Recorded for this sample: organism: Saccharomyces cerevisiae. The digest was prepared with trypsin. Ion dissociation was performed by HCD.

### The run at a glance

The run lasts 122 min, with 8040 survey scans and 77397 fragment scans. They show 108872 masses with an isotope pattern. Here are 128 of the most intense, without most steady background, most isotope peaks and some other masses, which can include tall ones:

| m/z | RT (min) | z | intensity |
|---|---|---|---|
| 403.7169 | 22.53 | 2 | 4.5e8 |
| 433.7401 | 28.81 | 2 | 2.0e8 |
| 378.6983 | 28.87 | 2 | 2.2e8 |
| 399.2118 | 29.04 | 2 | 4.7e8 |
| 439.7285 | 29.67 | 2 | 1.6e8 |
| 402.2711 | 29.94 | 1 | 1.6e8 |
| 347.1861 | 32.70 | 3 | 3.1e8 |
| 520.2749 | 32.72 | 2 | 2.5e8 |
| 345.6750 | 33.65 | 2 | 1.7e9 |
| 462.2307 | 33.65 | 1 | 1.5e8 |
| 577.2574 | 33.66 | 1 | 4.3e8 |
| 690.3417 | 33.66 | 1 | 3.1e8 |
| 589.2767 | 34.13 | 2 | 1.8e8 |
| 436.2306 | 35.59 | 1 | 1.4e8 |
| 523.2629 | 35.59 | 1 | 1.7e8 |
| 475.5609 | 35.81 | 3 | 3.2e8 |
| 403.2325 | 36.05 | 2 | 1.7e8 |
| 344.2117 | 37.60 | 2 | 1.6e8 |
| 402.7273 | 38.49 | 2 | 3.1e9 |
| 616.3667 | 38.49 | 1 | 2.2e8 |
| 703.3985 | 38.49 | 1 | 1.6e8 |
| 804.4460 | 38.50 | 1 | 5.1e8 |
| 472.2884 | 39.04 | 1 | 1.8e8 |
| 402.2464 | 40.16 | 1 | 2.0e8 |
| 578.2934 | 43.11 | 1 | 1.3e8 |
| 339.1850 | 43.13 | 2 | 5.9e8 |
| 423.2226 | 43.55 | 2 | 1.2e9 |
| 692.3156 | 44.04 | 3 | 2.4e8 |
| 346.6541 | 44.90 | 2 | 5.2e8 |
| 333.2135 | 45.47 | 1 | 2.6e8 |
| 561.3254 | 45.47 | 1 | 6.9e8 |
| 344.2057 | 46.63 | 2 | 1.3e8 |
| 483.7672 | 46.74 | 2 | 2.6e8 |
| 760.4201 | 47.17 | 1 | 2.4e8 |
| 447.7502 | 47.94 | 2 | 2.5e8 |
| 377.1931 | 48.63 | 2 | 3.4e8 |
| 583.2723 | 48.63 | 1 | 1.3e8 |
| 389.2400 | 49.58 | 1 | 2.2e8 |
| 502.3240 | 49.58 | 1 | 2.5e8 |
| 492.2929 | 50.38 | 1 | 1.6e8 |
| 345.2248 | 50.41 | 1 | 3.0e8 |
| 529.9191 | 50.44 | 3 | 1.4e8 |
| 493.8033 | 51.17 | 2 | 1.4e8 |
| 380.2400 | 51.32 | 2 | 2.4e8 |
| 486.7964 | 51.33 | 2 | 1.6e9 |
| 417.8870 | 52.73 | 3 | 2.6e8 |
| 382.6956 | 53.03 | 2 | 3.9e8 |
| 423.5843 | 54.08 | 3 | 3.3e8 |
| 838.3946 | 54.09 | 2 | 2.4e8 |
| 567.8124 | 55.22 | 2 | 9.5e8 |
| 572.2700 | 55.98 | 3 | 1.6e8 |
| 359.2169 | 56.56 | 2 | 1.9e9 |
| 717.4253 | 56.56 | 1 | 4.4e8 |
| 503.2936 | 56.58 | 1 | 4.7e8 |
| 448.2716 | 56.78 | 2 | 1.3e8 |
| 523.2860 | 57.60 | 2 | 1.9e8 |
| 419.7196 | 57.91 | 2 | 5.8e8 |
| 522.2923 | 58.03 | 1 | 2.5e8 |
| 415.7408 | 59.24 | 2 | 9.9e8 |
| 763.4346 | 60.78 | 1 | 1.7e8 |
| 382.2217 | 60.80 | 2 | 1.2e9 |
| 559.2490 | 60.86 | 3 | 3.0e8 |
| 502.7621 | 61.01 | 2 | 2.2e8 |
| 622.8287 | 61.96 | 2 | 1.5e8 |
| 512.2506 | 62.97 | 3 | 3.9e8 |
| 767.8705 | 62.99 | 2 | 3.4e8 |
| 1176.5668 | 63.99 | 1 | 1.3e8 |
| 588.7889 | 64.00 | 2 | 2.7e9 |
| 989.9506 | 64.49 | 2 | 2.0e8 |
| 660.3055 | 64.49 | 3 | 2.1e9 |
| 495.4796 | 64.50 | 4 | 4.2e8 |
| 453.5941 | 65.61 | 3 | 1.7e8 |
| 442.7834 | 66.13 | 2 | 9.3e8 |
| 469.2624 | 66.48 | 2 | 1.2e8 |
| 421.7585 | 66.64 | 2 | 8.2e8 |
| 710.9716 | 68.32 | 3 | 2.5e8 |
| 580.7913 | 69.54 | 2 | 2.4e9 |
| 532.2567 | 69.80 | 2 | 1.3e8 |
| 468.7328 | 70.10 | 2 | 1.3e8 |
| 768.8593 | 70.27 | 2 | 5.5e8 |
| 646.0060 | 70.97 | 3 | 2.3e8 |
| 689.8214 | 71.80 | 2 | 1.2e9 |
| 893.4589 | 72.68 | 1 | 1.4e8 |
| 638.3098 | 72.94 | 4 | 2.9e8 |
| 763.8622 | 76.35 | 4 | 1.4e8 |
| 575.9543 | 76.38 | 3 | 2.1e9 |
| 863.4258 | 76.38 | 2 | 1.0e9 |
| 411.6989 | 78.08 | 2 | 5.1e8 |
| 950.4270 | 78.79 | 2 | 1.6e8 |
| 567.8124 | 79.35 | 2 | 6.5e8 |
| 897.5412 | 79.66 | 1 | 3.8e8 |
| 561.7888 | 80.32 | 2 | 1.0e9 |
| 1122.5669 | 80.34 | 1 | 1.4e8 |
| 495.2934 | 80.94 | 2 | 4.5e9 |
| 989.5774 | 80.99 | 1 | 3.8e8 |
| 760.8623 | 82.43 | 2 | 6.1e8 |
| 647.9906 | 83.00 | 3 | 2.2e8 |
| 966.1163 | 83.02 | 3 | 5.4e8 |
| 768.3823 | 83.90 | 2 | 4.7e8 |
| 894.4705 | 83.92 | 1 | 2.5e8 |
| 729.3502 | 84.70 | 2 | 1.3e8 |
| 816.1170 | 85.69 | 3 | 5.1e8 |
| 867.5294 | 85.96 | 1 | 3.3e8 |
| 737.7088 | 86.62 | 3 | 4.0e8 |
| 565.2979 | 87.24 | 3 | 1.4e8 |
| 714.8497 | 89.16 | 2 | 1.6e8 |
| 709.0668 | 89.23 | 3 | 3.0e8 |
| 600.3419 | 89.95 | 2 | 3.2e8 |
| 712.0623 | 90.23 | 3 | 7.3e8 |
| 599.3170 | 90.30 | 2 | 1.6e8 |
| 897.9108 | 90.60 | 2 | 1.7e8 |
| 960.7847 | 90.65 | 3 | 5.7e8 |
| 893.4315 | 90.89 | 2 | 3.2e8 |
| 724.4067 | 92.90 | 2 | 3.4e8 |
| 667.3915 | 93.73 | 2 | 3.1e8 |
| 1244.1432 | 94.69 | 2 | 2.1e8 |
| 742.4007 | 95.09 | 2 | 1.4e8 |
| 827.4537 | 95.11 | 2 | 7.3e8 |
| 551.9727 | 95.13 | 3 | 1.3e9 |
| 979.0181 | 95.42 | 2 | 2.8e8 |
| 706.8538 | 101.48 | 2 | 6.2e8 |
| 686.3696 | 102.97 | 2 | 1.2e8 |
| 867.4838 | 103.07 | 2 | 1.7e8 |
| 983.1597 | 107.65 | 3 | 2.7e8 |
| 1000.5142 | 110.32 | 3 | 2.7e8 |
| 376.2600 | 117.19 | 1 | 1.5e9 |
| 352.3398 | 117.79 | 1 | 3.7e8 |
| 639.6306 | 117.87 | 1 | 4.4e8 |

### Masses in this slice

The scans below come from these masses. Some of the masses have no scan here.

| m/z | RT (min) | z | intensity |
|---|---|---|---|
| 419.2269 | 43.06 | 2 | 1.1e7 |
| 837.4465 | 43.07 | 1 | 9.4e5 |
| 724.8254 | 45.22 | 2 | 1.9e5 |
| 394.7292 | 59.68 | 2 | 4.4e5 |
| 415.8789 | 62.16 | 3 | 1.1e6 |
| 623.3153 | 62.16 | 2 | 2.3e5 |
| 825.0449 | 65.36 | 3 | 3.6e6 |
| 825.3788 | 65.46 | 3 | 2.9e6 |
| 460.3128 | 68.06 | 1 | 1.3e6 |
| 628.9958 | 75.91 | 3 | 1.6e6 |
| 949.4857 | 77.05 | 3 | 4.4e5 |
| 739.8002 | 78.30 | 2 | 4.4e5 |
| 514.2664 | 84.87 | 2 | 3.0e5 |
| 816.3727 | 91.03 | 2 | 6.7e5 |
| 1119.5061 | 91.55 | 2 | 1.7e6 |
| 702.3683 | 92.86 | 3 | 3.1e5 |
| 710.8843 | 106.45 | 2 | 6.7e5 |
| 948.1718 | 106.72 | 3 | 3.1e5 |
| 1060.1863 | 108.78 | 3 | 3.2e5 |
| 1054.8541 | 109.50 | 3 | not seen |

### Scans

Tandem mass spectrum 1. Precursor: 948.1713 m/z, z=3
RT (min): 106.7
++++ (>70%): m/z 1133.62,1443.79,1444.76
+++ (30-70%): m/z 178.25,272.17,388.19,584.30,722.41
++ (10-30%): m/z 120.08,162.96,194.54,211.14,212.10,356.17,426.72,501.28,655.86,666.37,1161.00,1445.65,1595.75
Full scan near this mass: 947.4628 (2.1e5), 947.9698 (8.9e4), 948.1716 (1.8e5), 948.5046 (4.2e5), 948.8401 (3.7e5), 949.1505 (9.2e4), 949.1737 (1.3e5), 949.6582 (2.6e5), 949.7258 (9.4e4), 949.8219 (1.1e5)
Best hit: [Gln->pyro-Glu]-QYLITQNGSIQGLPNVPQELKDLYK, probability 0.60 / none of these, probability 0.40
Annotated peaks: 1133.62 -> y9 | 1443.79 -> y12 | 388.19 -> b3 | 722.41 -> y12++ | 584.30 -> b5-H2O | 212.10 -> int. PN | 666.37 -> y5 | 501.28 -> b4 | 211.14 -> int. LP

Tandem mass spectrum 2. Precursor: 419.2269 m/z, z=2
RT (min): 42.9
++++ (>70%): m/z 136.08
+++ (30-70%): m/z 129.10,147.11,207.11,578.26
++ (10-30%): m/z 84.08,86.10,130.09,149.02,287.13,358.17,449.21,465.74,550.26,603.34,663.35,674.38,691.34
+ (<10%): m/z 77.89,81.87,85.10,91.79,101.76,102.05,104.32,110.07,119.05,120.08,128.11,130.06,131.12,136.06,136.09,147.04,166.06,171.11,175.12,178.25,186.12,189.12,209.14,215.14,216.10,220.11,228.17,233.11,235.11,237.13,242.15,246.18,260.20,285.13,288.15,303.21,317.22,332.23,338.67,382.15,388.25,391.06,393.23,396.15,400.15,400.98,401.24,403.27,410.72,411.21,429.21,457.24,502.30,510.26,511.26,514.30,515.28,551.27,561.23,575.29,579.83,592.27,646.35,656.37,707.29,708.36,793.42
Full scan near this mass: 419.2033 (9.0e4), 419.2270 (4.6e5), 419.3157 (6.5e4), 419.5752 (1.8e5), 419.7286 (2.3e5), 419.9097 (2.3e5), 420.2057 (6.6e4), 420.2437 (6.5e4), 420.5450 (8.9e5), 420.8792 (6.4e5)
Best hit: YATNAAVK, probability 0.99
Annotated peaks: 136.08 -> immonium Y | 129.10 -> y1-H2O | 207.11 -> a2 | 147.11 -> y1 | 603.34 -> y6 | 674.38 -> y7 | 130.09 -> y1-NH3 | 84.08 -> immonium K-NH3 | 358.17 -> int. ATNA | 691.34 -> b7 | 663.35 -> a7 | 287.13 -> int. ATN | 235.11 -> b2 | 246.18 -> y2 | 656.37 -> y7-H2O | 502.30 -> y5 | 388.25 -> y4 | 592.27 -> b6 | 410.72 -> parent-NH3++ | 216.10 -> int. TN | 317.22 -> y3 | 171.11 -> int. AV | 242.15 -> int. AAV
Probable second peptide in the scan: VKVHFDQAGKK, charge 3, m/z 419.58; its peaks: 228.17 -> b2 | 332.23 -> y3 | 403.27 -> y4 | 646.35 -> y6 | 793.42 -> y7

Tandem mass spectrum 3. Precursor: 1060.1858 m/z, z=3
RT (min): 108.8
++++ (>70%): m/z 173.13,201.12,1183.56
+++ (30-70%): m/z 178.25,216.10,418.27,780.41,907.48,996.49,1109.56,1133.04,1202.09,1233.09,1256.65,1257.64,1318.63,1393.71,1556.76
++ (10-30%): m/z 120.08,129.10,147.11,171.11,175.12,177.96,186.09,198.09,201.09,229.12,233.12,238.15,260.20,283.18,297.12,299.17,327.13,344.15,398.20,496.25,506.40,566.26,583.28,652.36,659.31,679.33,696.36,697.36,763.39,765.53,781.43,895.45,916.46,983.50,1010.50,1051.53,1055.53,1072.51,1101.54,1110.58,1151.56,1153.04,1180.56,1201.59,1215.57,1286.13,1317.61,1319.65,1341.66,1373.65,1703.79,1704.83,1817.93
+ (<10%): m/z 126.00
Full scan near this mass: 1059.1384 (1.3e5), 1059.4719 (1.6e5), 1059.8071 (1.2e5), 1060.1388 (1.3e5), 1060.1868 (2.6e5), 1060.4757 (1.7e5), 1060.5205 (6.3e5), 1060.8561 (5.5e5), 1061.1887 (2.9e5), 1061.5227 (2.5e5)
Best hit: SISQQGLVTGDEM[Oxidation]LFYHFLTDQSFGTLK, probability 0.99
Annotated peaks: 173.13 -> a2 | 201.12 -> b2 | 1183.56 -> y20++ | 1393.71 -> y12 | 216.10 -> int. SQ | 1256.65 -> y11 | 1233.09 -> y21++ | 1133.04 -> y19++ | 1556.76 -> y13 | 418.27 -> y4 | 996.49 -> y9 | 780.41 -> y7 | 1151.56 -> y20-CH4SO++ | 652.36 -> y6 | 697.36 -> y12++ | 583.28 -> b6-H2O | 299.17 -> int. QGL | 120.08 -> immonium F | 147.11 -> y1 | 763.39 -> y7-NH3 | 1373.65 -> y24-NH3++ | 398.20 -> b4-H2O | 260.20 -> y2 | 198.09 -> int. SQ-H2O | 1215.57 -> b12 | 344.15 -> int. SQQ | 895.45 -> y8 | 129.10 -> y1-H2O | 696.36 -> b7-H2O | 283.18 -> y5++ | 186.09 -> int. QG | 171.11 -> int. GL

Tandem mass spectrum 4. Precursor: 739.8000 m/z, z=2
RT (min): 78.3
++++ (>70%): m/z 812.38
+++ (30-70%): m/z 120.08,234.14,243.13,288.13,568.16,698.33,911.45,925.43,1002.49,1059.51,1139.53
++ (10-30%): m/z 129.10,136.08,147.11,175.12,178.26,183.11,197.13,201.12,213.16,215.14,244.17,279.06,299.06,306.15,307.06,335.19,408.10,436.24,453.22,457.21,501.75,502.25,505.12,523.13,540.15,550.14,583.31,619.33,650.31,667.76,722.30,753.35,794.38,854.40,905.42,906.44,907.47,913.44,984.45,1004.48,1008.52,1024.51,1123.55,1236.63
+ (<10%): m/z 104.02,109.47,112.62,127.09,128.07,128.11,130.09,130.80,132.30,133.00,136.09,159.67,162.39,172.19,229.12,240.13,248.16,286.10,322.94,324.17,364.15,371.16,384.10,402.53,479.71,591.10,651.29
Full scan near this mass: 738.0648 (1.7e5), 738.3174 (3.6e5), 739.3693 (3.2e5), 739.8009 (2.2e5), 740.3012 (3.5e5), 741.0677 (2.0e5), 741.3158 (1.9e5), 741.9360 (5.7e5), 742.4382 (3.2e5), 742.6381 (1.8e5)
Best hit: no reliable match

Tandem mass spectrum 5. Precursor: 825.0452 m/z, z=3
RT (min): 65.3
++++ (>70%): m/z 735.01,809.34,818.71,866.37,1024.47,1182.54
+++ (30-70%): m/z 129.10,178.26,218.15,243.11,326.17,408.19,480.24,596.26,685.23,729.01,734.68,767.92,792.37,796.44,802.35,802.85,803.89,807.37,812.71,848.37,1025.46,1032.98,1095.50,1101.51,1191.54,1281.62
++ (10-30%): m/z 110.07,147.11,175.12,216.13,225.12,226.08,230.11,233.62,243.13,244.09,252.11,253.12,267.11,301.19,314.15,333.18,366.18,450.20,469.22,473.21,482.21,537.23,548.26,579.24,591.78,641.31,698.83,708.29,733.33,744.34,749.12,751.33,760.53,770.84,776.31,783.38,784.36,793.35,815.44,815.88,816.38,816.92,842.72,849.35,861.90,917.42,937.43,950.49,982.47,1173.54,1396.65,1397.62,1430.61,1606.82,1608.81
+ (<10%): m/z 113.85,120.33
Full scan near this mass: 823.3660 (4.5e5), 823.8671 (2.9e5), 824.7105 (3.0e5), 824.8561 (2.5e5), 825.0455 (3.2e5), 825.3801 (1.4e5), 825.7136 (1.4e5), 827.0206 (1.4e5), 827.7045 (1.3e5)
Best hit: unassigned

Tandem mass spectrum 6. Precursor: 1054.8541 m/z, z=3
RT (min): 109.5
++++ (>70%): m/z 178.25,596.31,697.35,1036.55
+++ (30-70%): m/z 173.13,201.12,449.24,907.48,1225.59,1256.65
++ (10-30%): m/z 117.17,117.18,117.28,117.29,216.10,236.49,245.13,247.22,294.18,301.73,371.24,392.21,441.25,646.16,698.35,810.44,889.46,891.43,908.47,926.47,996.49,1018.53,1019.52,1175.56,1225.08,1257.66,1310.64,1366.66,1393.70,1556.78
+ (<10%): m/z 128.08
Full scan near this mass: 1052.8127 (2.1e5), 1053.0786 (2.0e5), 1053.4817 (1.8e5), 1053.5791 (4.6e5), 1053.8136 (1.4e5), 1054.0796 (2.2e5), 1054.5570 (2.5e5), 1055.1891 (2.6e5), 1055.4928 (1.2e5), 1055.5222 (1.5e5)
Compared with scan 3, this peptide measures about 16.00 Da lighter. Shared peaks include that scan's b2, y9, y11, y12, y12++ and y13. Shifted by that mass, divided by the ion's charge: scan 3's y20++ to 1175.56, y21++ to 1225.08.
Best hit: SISQQGLVTGDEMLFYHFLTDQSFGTLK, probability 0.90
Annotated peaks: 697.35 -> y12++ | 201.12 -> b2 | 173.13 -> a2 | 1256.65 -> y11 | 1225.59 -> y21++ isotope | 1393.70 -> y12 | 1175.56 -> y20++ | 996.49 -> y9 | 1556.78 -> y13 | 1225.08 -> y21++

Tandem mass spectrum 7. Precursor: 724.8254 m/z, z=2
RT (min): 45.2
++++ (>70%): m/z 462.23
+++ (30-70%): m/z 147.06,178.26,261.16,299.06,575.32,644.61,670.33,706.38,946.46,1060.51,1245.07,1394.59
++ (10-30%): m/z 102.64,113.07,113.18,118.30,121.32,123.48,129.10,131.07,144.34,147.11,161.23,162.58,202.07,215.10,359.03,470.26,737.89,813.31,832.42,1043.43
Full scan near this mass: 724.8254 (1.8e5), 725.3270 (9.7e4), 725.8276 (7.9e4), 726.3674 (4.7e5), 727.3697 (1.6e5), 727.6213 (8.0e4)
Best hit: VDC[+71.0371]NNQELSNNK, probability 0.90
Annotated peaks: 462.23 -> y4 | 575.32 -> y5 | 1060.51 -> y9 | 946.46 -> y8 | 261.16 -> y2 | 832.42 -> y7 | 129.10 -> y1-H2O | 147.11 -> y1 | 215.10 -> b2

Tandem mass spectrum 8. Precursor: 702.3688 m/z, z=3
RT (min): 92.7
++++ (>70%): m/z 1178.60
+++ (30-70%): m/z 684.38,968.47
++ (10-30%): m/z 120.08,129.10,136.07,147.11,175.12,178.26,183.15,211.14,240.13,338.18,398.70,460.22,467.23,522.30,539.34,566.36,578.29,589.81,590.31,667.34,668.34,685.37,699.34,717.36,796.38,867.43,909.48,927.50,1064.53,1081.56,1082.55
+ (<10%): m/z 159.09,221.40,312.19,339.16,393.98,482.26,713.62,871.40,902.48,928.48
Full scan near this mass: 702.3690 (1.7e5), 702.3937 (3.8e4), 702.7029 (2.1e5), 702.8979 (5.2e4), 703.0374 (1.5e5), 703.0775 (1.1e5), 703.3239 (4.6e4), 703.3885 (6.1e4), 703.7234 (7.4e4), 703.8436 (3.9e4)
Best hit: EKPSFQPLPLTAESLEYR, probability 0.99
Annotated peaks: 1178.60 -> y10 | 968.47 -> y8 | 796.38 -> y6 | 667.34 -> y5 | 120.08 -> immonium F | 183.15 -> int. PL-CO | 867.43 -> y7 | 717.36 -> b6 | 240.13 -> b2-H2O | 1081.56 -> y9 | 175.12 -> y1 | 927.50 -> b8 | 136.07 -> immonium Y | 467.23 -> y3 | 699.34 -> b6-H2O | 909.48 -> b8-H2O | 398.70 -> b7-H2O++ | 338.18 -> y2 | 1064.53 -> y9-NH3 | 211.14 -> int. PL | 589.81 -> y10++

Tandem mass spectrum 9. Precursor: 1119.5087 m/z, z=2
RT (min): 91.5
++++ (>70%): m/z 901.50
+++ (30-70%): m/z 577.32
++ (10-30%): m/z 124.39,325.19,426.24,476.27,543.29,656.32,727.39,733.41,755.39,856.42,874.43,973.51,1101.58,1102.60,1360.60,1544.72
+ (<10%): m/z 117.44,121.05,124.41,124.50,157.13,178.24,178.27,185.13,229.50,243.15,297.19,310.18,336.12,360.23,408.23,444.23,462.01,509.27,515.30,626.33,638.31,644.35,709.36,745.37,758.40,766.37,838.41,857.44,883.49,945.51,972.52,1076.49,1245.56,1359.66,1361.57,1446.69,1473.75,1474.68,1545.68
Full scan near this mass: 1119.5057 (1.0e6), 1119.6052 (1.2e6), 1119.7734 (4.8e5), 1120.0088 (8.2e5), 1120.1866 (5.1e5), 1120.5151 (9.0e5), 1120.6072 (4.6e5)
Best hit: GYDSTGIAIDGDEADSTFIYK, probability 0.90
Annotated peaks: 856.42 -> y7-NH3 | 1360.60 -> y12 | 1544.72 -> y14 | 758.40 -> y6 | 1245.56 -> y11 | 310.18 -> y2 | 336.12 -> b3

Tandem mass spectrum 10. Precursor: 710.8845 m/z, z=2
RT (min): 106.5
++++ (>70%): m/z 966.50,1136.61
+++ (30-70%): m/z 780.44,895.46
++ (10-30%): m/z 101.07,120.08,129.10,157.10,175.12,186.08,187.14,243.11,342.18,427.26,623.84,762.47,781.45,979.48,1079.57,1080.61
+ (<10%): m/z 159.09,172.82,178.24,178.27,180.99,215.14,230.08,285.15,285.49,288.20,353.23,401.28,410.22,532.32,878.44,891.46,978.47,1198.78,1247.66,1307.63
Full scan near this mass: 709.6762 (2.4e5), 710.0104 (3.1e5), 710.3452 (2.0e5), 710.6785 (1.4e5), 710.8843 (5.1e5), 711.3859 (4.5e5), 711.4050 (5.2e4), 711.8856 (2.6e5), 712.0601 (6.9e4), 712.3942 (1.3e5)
Best hit: GVQGLADTFMLLR, probability 0.99
Annotated peaks: 966.50 -> y8 | 1136.61 -> y10 | 895.46 -> y7 | 780.44 -> y6 | 623.84 -> y11-H2O++ | 1079.57 -> y9 | 129.10 -> a2 | 342.18 -> b4 | 157.10 -> b2 | 175.12 -> y1 | 101.07 -> immonium Q | 120.08 -> immonium F | 186.08 -> int. QG | 878.44 -> y7-NH3 | 1247.66 -> y11-NH3 | 285.15 -> b3 | 288.20 -> y2 | 532.32 -> y4 | 401.28 -> y3

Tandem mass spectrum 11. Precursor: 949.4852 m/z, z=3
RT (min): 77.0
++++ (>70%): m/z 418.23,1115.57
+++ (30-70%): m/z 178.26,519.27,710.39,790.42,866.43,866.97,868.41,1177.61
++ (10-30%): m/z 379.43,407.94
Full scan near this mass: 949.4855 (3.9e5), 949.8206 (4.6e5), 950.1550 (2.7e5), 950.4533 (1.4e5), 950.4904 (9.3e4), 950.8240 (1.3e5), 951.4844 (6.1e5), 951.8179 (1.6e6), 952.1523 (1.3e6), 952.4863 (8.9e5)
Best hit: SLAHSTIIYEPPSSSVSGATAGTITPSSK, probability 0.60 / none of these, probability 0.40
Annotated peaks: 1115.57 -> b10 | 418.23 -> y4 | 1177.61 -> y13 | 866.43 -> y19++ | 790.42 -> y8 | 519.27 -> y5 | 710.39 -> b7

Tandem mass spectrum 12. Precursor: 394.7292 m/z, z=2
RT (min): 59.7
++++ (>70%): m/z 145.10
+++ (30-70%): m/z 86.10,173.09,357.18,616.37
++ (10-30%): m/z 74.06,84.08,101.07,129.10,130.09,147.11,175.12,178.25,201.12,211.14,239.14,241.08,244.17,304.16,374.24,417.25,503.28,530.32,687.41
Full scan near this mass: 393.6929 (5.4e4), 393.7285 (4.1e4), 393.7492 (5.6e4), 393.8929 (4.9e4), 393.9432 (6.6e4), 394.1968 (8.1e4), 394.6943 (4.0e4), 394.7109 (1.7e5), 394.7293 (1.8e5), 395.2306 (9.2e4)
Best hit: TALENLK, probability 0.90
Annotated peaks: 145.10 -> a2 | 616.37 -> y5 | 86.10 -> immonium L/I | 173.09 -> b2 | 687.41 -> y6 | 129.10 -> y1-H2O | 147.11 -> y1 | 374.24 -> y3 | 74.06 -> a1 | 503.28 -> y4 | 84.08 -> immonium K-NH3 | 130.09 -> y1-NH3

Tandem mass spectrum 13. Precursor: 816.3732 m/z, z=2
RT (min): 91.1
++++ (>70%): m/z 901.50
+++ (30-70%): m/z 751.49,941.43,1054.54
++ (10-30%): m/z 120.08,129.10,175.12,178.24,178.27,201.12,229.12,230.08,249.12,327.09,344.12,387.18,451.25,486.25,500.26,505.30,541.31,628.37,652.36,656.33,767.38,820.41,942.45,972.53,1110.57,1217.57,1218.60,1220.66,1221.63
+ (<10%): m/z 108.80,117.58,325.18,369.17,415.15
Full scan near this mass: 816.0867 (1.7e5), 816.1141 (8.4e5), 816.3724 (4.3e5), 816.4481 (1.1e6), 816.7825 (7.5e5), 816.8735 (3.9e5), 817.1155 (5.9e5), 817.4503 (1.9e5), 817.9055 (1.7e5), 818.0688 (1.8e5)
Best hit: NDNAYLC[+71.0371]DFGLSTK, probability 0.90
Annotated peaks: 941.43 -> y8 | 1054.54 -> y9 | 1217.57 -> y10 | 230.08 -> b2 | 129.10 -> y1-H2O | 767.38 -> y7 | 652.36 -> y6 | 344.12 -> b3 | 120.08 -> immonium F | 505.30 -> y5 | 327.09 -> b3-NH3 | 415.15 -> b4

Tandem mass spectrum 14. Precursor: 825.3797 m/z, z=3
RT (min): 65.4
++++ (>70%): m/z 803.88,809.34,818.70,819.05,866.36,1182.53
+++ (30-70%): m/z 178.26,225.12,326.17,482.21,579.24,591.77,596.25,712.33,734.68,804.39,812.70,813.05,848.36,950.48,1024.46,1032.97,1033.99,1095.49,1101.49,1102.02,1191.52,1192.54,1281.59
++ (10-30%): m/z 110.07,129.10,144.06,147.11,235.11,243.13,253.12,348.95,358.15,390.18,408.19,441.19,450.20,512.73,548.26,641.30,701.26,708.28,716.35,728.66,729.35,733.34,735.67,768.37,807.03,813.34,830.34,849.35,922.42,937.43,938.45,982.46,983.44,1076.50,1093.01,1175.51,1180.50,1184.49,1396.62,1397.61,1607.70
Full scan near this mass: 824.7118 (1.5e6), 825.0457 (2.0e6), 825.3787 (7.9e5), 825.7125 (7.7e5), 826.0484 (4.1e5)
Best hit: no peptide assigned

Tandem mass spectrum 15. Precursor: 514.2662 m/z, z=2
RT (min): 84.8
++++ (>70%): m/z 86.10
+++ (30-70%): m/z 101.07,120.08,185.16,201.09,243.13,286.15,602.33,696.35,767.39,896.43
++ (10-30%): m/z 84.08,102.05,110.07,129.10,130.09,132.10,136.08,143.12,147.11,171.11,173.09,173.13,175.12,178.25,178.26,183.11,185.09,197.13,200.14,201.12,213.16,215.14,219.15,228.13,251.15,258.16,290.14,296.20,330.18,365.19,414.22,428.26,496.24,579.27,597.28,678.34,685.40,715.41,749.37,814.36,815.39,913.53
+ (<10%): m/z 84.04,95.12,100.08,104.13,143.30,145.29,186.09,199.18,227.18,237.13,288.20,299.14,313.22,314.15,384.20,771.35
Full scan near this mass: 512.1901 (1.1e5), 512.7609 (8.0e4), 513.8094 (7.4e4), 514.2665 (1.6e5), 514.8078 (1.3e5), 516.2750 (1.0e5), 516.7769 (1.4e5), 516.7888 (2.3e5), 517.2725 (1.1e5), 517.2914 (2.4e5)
Best hit: HLNMTVAEL, probability 0.99
Annotated peaks: 86.10 -> immonium L/I | 696.35 -> b6 | 243.13 -> y2-H2O | 767.39 -> b7 | 896.43 -> b8 | 132.10 -> y1 | 579.27 -> b5-H2O | 678.34 -> b6-H2O | 597.28 -> b5 | 110.07 -> immonium H | 102.05 -> immonium E | 251.15 -> b2 | 290.14 -> b5-H2O++ | 496.24 -> b4 | 365.19 -> b3 | 749.37 -> b7-H2O | 84.04 -> immonium E-H2O | 384.20 -> b7++ | 299.14 -> b5++

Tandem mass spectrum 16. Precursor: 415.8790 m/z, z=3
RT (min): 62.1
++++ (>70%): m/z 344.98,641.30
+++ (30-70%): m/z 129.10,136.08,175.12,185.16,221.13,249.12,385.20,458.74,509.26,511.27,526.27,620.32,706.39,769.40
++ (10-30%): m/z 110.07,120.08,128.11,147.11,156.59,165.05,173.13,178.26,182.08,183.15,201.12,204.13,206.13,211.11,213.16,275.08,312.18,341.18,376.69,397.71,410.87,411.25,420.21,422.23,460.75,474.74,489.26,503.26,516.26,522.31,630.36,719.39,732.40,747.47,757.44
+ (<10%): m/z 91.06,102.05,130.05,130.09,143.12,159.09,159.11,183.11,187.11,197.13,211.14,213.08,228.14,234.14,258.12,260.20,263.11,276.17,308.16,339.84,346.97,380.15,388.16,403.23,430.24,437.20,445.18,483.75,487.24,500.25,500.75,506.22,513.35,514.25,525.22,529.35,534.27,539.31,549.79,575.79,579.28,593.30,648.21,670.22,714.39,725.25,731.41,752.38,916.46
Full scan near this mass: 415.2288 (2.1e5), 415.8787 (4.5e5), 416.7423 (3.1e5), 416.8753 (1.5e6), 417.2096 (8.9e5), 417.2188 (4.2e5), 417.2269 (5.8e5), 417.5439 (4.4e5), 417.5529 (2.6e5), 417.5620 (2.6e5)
Best hit: [Acetyl]-SVTFKDDVHR, probability 0.99
Annotated peaks: 641.30 -> y5 | 175.12 -> y1 | 769.40 -> y6 | 509.26 -> y8++ | 458.74 -> y7++ | 526.27 -> y4 | 385.20 -> y6++ | 211.11 -> b2-H2O | 411.25 -> y3 | 110.07 -> immonium H | 312.18 -> y2 | 376.69 -> y6-NH3++ | 206.13 -> y3++ | 201.12 -> a2 | 120.08 -> immonium F | 156.59 -> y2++ | 916.46 -> y7 | 506.22 -> int. FKDD | 500.75 -> y8-NH3++ | 102.05 -> a1 | 130.05 -> b1 | 500.25 -> y8-H2O++ | 339.84 -> y8+++ | 549.79 -> y9-H2O++

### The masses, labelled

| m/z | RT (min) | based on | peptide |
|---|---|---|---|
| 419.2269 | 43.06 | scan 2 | YATNAAVK |
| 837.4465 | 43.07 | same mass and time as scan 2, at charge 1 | YATNAAVK |
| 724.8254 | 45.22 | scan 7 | VDC[+71.0371]NNQELSNNK |
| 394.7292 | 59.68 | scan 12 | TALENLK |
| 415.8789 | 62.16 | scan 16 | [Acetyl]-SVTFKDDVHR |
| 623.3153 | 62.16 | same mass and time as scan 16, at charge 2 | [Acetyl]-SVTFKDDVHR |
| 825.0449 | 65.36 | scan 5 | unlabelled |
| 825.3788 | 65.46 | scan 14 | unlabelled |
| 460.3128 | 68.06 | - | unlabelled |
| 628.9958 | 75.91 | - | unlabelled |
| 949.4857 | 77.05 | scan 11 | SLAHSTIIYEPPSSSVSGATAGTITPSSK (uncertain) |
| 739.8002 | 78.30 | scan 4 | unlabelled |
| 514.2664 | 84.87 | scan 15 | HLNMTVAEL |
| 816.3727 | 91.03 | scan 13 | NDNAYLC[+71.0371]DFGLSTK |
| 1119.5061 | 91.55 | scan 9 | GYDSTGIAIDGDEADSTFIYK |
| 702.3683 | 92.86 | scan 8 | EKPSFQPLPLTAESLEYR |
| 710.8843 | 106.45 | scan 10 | GVQGLADTFMLLR |
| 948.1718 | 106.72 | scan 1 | [Gln->pyro-Glu]-QYLITQNGSIQGLPNVPQELKDLYK (uncertain) |
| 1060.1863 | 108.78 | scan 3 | SISQQGLVTGDEM[Oxidation]LFYHFLTDQSFGTLK |
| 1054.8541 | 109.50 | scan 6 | SISQQGLVTGDEMLFYHFLTDQSFGTLK |